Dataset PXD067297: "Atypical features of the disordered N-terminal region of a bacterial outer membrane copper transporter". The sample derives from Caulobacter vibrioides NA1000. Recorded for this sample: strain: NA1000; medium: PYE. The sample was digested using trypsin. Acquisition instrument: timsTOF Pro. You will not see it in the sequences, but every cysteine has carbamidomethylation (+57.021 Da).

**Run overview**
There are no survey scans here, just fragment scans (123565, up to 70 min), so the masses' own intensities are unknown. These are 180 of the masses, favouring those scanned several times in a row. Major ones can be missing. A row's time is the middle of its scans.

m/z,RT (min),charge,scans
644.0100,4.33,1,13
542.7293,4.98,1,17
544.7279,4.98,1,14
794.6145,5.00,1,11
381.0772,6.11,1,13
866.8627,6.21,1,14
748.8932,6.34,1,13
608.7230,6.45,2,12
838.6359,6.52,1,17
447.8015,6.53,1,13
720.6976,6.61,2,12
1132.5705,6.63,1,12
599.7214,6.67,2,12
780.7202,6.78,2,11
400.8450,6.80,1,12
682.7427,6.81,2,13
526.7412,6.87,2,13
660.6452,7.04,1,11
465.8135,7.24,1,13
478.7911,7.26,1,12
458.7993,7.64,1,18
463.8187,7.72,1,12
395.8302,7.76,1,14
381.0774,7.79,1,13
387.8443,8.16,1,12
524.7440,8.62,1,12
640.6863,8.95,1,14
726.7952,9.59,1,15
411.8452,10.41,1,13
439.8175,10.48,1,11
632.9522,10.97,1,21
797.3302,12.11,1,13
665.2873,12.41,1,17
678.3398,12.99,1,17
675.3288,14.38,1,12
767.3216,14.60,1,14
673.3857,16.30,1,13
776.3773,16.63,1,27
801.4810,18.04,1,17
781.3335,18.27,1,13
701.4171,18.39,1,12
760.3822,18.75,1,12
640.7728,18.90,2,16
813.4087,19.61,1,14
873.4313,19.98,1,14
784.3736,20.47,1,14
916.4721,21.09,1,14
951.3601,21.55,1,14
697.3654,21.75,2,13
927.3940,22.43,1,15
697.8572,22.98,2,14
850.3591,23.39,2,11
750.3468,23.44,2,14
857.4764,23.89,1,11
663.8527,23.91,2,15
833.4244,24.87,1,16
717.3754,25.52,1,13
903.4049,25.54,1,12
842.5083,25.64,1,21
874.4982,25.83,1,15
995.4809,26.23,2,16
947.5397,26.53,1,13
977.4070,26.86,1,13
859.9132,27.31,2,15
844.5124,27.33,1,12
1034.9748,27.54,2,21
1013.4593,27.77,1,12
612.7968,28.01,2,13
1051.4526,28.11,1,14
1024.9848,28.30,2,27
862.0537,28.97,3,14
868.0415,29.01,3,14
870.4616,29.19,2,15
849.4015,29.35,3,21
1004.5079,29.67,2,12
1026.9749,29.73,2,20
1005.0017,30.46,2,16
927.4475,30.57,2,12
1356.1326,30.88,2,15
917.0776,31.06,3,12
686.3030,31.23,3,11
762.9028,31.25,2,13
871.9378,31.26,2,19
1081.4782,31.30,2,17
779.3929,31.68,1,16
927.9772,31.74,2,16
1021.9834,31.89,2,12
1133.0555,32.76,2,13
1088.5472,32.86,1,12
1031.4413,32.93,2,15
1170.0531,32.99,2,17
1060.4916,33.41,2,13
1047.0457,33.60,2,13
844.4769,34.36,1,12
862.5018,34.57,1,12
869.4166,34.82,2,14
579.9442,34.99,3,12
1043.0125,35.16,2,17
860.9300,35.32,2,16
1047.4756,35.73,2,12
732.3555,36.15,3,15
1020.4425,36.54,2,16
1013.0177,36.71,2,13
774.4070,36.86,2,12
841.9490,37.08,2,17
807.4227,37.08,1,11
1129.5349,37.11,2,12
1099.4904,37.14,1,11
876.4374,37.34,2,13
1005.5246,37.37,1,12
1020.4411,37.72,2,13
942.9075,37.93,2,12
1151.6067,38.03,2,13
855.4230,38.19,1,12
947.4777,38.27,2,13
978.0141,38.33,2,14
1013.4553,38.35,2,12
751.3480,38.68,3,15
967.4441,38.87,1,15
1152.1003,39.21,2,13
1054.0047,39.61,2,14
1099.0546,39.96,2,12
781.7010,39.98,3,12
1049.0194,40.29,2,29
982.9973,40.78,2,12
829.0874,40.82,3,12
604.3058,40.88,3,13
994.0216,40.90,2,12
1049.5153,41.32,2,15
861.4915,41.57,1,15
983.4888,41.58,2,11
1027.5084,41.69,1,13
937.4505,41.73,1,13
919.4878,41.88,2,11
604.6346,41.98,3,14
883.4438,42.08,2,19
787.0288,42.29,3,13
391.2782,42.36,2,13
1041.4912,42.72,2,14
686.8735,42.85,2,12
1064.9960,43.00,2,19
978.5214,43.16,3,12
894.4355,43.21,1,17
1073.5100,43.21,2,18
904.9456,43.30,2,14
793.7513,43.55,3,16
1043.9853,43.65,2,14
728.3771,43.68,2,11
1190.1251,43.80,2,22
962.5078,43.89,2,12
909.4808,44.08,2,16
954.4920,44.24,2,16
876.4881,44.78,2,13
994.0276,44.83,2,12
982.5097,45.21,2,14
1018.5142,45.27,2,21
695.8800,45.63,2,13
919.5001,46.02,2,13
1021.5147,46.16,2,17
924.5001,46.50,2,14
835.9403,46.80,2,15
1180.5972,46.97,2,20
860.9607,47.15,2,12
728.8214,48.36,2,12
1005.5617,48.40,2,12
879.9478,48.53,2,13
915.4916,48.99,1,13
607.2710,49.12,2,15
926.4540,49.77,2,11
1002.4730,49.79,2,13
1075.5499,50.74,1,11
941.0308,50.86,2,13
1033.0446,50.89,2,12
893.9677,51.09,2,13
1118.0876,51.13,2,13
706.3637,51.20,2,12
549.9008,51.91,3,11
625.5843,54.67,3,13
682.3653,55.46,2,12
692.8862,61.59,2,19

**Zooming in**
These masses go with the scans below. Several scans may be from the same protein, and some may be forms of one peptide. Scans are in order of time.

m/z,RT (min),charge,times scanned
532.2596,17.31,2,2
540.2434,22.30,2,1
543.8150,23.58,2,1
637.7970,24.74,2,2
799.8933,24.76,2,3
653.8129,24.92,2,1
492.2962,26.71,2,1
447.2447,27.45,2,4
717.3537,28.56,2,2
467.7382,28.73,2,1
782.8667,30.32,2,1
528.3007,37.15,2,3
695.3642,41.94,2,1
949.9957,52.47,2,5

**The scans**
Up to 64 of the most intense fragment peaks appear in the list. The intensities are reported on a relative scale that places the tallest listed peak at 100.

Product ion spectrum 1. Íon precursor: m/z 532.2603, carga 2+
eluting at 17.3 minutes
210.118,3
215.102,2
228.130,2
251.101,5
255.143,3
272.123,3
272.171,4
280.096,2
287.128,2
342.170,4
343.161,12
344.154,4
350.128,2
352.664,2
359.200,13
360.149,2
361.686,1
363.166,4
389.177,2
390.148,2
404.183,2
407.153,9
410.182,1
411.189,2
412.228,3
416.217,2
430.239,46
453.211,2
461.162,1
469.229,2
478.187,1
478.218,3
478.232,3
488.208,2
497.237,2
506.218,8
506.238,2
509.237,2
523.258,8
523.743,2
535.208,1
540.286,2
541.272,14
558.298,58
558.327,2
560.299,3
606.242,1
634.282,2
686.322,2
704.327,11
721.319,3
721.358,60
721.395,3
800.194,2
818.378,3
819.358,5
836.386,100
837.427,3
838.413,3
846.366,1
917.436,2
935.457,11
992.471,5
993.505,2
Rank 1: AGVDYQASPR (high, 99%)
Source protein: Long-chain fatty acid transport protein (CCNA_02179, A0A0H3CA13)
Annotated peaks: 215.102 int(VD); 255.143 y2-NH3; 272.123 int(GVD); 272.171 y2; 343.161 b4; 359.200 y3; 363.166 int(YQA); 407.153 int(DYQ); 410.182 y7-NH3^2; 412.228 y4-H2O; 430.239 y4; 488.208 b5-H2O; 506.218 b5; 523.258 precursor-H2O^2; 523.743 precursor-NH3^2; 540.286 y5-H2O; 541.272 y5-NH3; 558.298 y5; 634.282 b6; 704.327 y6-NH3; 721.358 y6; 818.378 y7-H2O; 819.358 y7-NH3; 836.386 y7; 917.436 y8-H2O; 935.457 y8; 992.471 y9

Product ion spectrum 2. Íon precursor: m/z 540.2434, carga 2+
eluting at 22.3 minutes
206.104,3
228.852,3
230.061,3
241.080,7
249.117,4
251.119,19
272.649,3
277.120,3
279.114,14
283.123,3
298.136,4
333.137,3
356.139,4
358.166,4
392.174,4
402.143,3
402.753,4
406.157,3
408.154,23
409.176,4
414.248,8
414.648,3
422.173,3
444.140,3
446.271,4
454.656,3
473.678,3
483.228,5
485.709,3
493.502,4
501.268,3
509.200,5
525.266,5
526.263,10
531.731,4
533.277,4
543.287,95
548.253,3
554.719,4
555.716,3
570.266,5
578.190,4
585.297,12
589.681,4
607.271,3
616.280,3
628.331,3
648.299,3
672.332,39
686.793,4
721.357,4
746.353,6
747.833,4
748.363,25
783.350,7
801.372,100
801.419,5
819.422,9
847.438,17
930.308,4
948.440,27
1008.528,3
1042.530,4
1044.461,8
Rank 1: MFEEPAEAR (high, 99%)
Source protein: Small coiled-coil domain protein (CCNA_03403, A0A0H3CC79)
Annotated peaks: 251.119 a2; 277.120 int(FE); 279.114 b2; 298.136 int(EPA); 358.166 y3-NH3; 406.157 int(FEE); 408.154 b3; 526.263 y5-NH3; 531.731 precursor-NH3^2; 543.287 y5; 672.332 y6; 783.350 y7-H2O; 801.372 y7; 948.440 y8

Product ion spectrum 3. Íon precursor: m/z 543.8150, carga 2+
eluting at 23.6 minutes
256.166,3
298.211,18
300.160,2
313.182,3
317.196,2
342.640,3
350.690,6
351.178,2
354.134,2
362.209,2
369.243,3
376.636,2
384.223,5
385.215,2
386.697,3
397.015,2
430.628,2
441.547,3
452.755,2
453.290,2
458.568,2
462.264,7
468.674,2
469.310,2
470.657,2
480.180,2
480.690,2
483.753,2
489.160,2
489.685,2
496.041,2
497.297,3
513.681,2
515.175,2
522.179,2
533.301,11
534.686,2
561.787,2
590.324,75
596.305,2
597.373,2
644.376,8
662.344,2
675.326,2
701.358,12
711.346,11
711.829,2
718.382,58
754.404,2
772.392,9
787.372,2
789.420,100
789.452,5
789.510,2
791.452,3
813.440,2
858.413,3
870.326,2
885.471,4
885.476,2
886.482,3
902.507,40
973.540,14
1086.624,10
Rank 1: IAIAQGATSVR (high, 99%)
Source protein: Pyridoxal phosphate homeostasis protein (CCNA_03861, A0A0H3CCP0)
Annotated peaks: 256.166 int(AIA); 298.211 b3; 350.690 y7-H2O^2; 351.178 y7-NH3^2; 369.243 b4; 384.223 int(AIAQ); 386.697 y8-NH3^2; 462.264 y4; 533.301 y5; 590.324 y6; 701.358 y7-NH3; 718.382 y7; 772.392 y8-NH3; 789.420 y8; 813.440 b9; 885.476 y9-NH3; 902.507 y9; 973.540 y10; 1086.624 precursor

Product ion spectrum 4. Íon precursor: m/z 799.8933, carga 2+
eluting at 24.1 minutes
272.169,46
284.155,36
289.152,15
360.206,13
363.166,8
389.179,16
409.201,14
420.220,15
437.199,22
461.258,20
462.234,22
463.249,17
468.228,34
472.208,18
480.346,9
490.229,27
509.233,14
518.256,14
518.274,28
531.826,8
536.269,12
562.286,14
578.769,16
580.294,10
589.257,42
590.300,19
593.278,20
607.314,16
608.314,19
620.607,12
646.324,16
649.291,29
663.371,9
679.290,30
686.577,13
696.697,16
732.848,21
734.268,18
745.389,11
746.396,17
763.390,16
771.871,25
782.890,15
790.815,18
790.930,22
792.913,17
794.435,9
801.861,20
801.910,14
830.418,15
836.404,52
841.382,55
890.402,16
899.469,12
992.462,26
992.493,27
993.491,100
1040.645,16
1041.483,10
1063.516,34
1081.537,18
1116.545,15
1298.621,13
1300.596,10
Against scan 1, this peptide measures about 535.27 Da heavier. Shared peaks include scan 1's y2, y7 and y9. Moved by the same mass: that scan's b5 to 1041.483 (b10 here).
Rank 1: VTTYAAGVDYQASPR (low, 55%)
Source protein: Long-chain fatty acid transport protein (CCNA_02179, A0A0H3CA13), if the peptide is right
Annotated peaks: 272.169 y2; 284.155 b3-H2O; 363.166 int(YQA); 437.199 int(TTYA); 468.228 y8^2; 518.256 b5-H2O; 536.269 b5; 607.314 b6; 646.324 b7-H2O; 745.389 b8-H2O; 763.390 b8; 836.404 y7; 992.493 y9; 1041.483 b10; 1063.516 y10; 1116.545 y11-H2O

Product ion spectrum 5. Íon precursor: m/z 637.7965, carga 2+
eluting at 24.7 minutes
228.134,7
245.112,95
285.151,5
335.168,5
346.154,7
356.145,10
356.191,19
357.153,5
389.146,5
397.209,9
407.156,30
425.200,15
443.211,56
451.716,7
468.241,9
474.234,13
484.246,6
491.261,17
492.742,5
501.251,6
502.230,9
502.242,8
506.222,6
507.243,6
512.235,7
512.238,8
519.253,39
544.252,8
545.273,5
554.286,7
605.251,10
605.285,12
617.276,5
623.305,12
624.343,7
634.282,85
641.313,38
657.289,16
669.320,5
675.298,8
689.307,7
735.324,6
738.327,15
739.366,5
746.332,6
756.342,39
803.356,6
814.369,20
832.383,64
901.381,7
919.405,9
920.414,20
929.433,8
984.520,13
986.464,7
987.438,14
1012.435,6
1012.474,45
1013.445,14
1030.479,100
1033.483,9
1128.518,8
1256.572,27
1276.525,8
Rank 1: AGVQYDPTPTPE (high, 99%)
Source protein: Long-chain fatty acid transport protein (CCNA_02179, A0A0H3CA13)
Annotated peaks: 228.134 b3; 245.112 y2; 356.191 b4; 397.209 int(PTPT); 407.156 int(QYD); 425.200 y4-H2O; 443.211 y4; 491.261 a5; 501.251 b5-H2O; 502.230 b5-NH3; 506.222 int(VQYD); 519.253 b5; 544.252 y5; 623.305 y6-H2O; 634.282 b6; 641.313 y6; 738.327 y7-H2O; 756.342 y7; 814.369 b8-H2O; 832.383 b8; 901.381 y8-H2O; 919.405 y8; 929.433 b9; 1012.474 b10-H2O; 1013.445 b10-NH3; 1030.479 b10; 1128.518 y10-H2O

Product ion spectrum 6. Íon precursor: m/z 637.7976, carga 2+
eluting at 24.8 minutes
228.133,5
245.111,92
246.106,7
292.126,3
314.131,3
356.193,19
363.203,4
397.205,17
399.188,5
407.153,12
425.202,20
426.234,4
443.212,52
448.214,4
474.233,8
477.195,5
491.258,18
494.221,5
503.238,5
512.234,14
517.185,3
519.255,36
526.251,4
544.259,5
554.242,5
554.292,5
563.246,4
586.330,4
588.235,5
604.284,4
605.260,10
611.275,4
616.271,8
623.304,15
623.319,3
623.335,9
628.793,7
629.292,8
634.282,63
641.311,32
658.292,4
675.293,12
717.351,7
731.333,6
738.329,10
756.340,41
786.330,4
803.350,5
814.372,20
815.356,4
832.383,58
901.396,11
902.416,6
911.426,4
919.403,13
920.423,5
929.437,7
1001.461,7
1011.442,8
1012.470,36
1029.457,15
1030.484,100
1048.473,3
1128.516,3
The same precursor as scan 5 and at about the same time. Shared peaks include that scan's b9, b10, y2, y4, y5, y6, y7 and y8.
Rank 1: AGVQYDPTPTPE (high, 99%)
Source protein: Long-chain fatty acid transport protein (CCNA_02179, A0A0H3CA13)
Annotated peaks: 228.133 b3; 245.111 y2; 356.193 b4; 397.205 int(PTPT); 407.153 int(QYD); 425.202 y4-H2O; 443.212 y4; 477.195 int(YDPT); 491.258 a5; 519.255 b5; 526.251 y5-H2O; 544.259 y5; 616.271 b6-H2O; 623.304 y6-H2O; 628.793 precursor-H2O^2; 629.292 precursor-NH3^2; 634.282 b6; 641.311 y6; 731.333 b7; 738.329 y7-H2O; 756.340 y7; 814.372 b8-H2O; 815.356 b8-NH3; 832.383 b8; 901.396 y8-H2O; 911.426 b9-H2O; 919.403 y8; 929.437 b9; 1012.470 b10-H2O; 1029.457 y9-H2O; 1030.484 b10; 1128.516 y10-H2O

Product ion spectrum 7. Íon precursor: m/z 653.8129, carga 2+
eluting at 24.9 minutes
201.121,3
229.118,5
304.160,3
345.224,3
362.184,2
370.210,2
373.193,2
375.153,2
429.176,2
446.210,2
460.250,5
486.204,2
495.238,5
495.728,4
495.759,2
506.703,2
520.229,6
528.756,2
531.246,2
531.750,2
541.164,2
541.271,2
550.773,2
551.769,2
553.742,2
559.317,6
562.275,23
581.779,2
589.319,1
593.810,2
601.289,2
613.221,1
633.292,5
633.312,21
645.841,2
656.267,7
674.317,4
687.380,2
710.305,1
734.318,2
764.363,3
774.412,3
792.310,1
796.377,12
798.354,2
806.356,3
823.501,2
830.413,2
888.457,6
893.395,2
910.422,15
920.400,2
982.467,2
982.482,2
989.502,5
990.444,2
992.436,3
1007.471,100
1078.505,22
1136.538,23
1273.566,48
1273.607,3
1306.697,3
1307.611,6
Rank 1: DLAPNYAGCAVR (high, 99%)
Source protein: Quinone oxidoreductase (CCNA_00809, A0A0H3C6C3)
Annotated peaks: 201.121 a2; 229.118 b2; 345.224 y3; 495.728 y9-NH3^2; 531.246 y10-NH3^2; 531.750 y10-NH3^2 isotope; 562.275 y5; 633.312 y6; 674.317 b6; 796.377 y7; 893.395 y8-NH3; 910.422 y8; 990.444 y9-NH3; 1007.471 y9; 1078.505 y10

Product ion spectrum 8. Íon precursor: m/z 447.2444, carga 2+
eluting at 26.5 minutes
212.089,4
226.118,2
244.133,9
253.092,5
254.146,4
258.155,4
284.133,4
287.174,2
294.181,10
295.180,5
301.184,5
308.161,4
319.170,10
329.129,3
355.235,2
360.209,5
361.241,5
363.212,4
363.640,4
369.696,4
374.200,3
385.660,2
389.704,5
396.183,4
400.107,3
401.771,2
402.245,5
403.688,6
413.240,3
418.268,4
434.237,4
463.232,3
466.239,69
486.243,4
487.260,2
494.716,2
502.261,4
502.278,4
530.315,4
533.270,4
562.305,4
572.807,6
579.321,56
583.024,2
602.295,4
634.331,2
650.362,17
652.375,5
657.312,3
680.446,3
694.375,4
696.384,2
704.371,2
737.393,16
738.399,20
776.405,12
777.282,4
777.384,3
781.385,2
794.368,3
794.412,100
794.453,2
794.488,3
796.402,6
Rank 1: VGSALFGSR (high, 99%)
Source protein: Pyridoxal phosphate homeostasis protein (CCNA_03861, A0A0H3CCP0)
Annotated peaks: 226.118 b3-H2O; 319.170 y3; 466.239 y4; 579.321 y5; 650.362 y6; 737.393 y7; 776.405 y8-H2O; 777.384 y8-NH3; 794.412 y8

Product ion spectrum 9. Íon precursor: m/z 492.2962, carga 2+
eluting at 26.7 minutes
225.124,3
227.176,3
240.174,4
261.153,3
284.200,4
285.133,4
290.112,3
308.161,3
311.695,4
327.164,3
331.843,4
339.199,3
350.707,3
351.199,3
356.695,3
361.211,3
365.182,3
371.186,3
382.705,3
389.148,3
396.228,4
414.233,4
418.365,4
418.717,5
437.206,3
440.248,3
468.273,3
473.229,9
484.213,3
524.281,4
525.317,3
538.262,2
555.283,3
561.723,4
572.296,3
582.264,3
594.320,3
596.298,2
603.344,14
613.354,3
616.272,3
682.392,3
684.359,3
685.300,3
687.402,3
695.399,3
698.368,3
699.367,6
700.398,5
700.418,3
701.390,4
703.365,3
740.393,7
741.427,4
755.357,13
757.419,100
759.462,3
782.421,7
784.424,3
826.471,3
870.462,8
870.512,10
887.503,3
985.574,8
Rank 1: LIGPLQTNK (high, 98%)
Source protein: Pyridoxal phosphate homeostasis protein (CCNA_03861, A0A0H3CCP0)
Annotated peaks: 227.176 b2; 261.153 y2; 284.200 b3; 350.707 y6^2; 440.248 int(PLQT); 473.229 y4-NH3; 603.344 y5; 682.392 y6-H2O; 700.398 y6; 740.393 y7-NH3; 757.419 y7; 870.512 y8

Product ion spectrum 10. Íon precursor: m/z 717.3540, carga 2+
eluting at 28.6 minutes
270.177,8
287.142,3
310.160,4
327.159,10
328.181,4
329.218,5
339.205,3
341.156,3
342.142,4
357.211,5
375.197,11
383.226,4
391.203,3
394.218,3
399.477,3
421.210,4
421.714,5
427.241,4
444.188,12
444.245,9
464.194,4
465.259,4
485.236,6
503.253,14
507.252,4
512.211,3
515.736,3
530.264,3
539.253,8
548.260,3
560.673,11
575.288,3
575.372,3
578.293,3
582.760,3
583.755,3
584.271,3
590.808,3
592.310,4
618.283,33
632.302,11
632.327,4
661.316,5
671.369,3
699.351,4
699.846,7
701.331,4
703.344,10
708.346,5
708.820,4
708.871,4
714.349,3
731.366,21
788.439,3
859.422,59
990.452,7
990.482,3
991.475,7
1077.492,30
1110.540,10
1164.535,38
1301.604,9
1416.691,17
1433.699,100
Rank 1: LSMKAAEEAAGAER (low, 60%)
Source protein: ATP-binding protein (CA606_12190, A0A290MZG9), if the peptide is right
Annotated peaks: 375.197 y3; 421.714 b8-H2O^2; 503.253 y5; 530.264 b11^2; 703.344 y7; 708.346 precursor-H2O^2; 714.349 b7-NH3; 731.366 b7; 1433.699 precursor

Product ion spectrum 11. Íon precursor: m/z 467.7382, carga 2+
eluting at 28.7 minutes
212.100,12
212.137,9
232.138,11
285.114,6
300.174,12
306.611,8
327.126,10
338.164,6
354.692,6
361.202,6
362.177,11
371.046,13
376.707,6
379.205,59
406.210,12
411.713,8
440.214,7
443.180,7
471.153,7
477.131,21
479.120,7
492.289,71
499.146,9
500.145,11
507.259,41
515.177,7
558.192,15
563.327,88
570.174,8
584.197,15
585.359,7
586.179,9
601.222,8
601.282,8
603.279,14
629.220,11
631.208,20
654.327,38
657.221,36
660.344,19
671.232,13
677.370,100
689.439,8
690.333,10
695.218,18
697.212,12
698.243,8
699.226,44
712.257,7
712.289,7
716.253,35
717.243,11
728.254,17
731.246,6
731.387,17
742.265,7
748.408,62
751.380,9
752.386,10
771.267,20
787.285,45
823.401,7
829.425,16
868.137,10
Rank 1: DAANALFGR (high, 99%)
Source protein: Small coiled-coil domain protein (CCNA_03403, A0A0H3CC79)
Annotated peaks: 232.138 y2; 362.177 y3-NH3; 379.205 y3; 443.180 b5; 492.289 y4; 563.327 y5; 660.344 y6-NH3; 677.370 y6; 731.387 y7-NH3; 748.408 y7

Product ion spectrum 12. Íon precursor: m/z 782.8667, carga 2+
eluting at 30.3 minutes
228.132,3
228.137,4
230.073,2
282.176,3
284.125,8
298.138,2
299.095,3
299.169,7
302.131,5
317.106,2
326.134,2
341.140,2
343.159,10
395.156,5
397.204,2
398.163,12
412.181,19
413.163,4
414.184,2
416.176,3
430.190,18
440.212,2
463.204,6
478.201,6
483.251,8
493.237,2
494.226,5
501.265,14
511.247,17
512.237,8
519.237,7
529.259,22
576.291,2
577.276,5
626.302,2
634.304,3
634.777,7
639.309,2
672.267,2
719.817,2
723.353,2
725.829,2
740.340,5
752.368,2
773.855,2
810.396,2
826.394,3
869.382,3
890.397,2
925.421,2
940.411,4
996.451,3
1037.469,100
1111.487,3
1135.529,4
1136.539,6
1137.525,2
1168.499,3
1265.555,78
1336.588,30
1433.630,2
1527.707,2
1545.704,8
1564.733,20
Rank 1: AGVAPGDADSFIGACR isolated at M+1 (high, 99%)
Source protein: Pyridoxal phosphate homeostasis protein (CCNA_03861, A0A0H3CCP0)
Annotated peaks: 228.132 b3; 299.169 b4; 463.204 y4; 576.291 y5; 639.309 b8; 723.353 y6; 773.855 precursor-NH3^2; 810.396 y7; 925.421 y8; 996.451 y9; 1111.487 y10; 1168.499 y11; 1265.555 y12; 1336.588 y13

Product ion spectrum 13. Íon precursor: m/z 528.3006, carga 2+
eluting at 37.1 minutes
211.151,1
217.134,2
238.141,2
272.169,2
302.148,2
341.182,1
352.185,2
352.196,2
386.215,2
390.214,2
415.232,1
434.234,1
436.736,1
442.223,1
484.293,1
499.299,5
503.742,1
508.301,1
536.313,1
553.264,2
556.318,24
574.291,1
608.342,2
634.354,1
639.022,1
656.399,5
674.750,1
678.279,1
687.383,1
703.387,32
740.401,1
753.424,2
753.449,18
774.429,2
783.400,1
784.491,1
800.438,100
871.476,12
Rank 1: ALAPFGLNPR (high, 99%)
Source protein: Oligoendopeptidase F (CCNA_03422, A0A0H3CEW3)
Annotated peaks: 272.169 y2; 302.148 int(PFG); 352.196 y6^2; 386.215 y3; 415.232 int(PFGL); 499.299 y4; 556.318 y5; 703.387 y6; 800.438 y7; 871.476 y8

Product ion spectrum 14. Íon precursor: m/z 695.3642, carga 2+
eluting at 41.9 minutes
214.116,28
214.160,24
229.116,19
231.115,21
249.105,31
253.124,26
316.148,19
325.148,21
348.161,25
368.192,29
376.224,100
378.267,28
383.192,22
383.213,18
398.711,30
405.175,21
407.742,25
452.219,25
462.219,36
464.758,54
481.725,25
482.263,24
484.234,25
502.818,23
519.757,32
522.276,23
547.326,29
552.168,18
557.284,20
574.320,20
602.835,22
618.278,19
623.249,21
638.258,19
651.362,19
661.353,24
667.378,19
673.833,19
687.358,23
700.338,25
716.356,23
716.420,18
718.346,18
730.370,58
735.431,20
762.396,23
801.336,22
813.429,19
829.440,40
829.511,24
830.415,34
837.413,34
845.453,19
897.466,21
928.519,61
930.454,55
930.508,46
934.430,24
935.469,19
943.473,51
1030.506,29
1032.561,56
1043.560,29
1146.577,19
Rank 1: VLYAPDAVVNVTE (high, 99%)
Source protein: Quinone oxidoreductase (CCNA_00809, A0A0H3C6C3)
Annotated peaks: 249.105 y2; 376.224 b3; 383.192 int(PDAV); 462.219 y4; 482.263 int(PDAVV); 730.370 b7; 829.440 b8; 928.519 b9; 943.473 y9

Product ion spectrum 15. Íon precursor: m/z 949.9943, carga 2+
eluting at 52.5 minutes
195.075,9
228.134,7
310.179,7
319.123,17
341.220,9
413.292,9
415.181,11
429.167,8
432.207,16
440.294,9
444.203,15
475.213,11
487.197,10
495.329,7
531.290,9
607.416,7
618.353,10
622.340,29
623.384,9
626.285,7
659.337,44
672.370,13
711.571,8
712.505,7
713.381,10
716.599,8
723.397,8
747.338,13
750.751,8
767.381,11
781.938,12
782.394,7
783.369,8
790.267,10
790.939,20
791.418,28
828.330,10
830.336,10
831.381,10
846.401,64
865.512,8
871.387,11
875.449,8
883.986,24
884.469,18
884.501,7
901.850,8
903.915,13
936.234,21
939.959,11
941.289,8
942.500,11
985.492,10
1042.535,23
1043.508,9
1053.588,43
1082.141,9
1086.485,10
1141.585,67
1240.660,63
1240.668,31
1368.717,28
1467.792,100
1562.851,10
Rank 1: unknown

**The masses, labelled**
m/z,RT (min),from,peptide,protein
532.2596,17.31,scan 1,AGVDYQASPR,Long-chain fatty acid transport protein (A0A0H3CA13)
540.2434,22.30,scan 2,MFEEPAEAR,Small coiled-coil domain protein (A0A0H3CC79)
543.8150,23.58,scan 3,IAIAQGATSVR,Pyridoxal phosphate homeostasis protein (A0A0H3CCP0)
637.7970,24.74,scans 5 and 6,AGVQYDPTPTPE,Long-chain fatty acid transport protein (A0A0H3CA13)
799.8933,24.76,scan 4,VTTYAAGVDYQASPR (uncertain),"Long-chain fatty acid transport protein (A0A0H3CA13), if the peptide is right"
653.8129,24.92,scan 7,DLAPNYAGCAVR,Quinone oxidoreductase (A0A0H3C6C3)
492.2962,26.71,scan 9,LIGPLQTNK,Pyridoxal phosphate homeostasis protein (A0A0H3CCP0)
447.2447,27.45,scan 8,VGSALFGSR,Pyridoxal phosphate homeostasis protein (A0A0H3CCP0)
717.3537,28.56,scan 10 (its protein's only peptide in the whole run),LSMKAAEEAAGAER (uncertain),"ATP-binding protein (A0A290MZG9), if the peptide is right (rests on one peptide)"
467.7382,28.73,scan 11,DAANALFGR,Small coiled-coil domain protein (A0A0H3CC79)
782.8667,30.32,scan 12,AGVAPGDADSFIGACR isolated at M+1,Pyridoxal phosphate homeostasis protein (A0A0H3CCP0)
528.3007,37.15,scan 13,ALAPFGLNPR,Oligoendopeptidase F (A0A0H3CEW3)
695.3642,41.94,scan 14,VLYAPDAVVNVTE,Quinone oxidoreductase (A0A0H3C6C3)
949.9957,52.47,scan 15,no label,-

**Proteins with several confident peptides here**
- Scans 1, 5 and 6: 2 peptides of Long-chain fatty acid transport protein (CCNA_02179, A0A0H3CA13). These scans cover residues 331-340 and 345-356 of its 432 residues. Scan 4 may belong here too.
- Scans 2 and 11: 2 peptides of Small coiled-coil domain protein (CCNA_03403, A0A0H3CC79). These scans cover residues 1-9 and 58-66 of its 68 residues.
- Scans 3, 8, 9 and 12: 4 peptides of Pyridoxal phosphate homeostasis protein (CCNA_03861, A0A0H3CCP0). These scans cover residues 74-82, 131-146 and 195-214 of its 217 residues.
- Scans 7 and 14: 2 peptides of Quinone oxidoreductase (CCNA_00809, A0A0H3C6C3). These scans cover residues 14-25 and 189-201 of its 331 residues.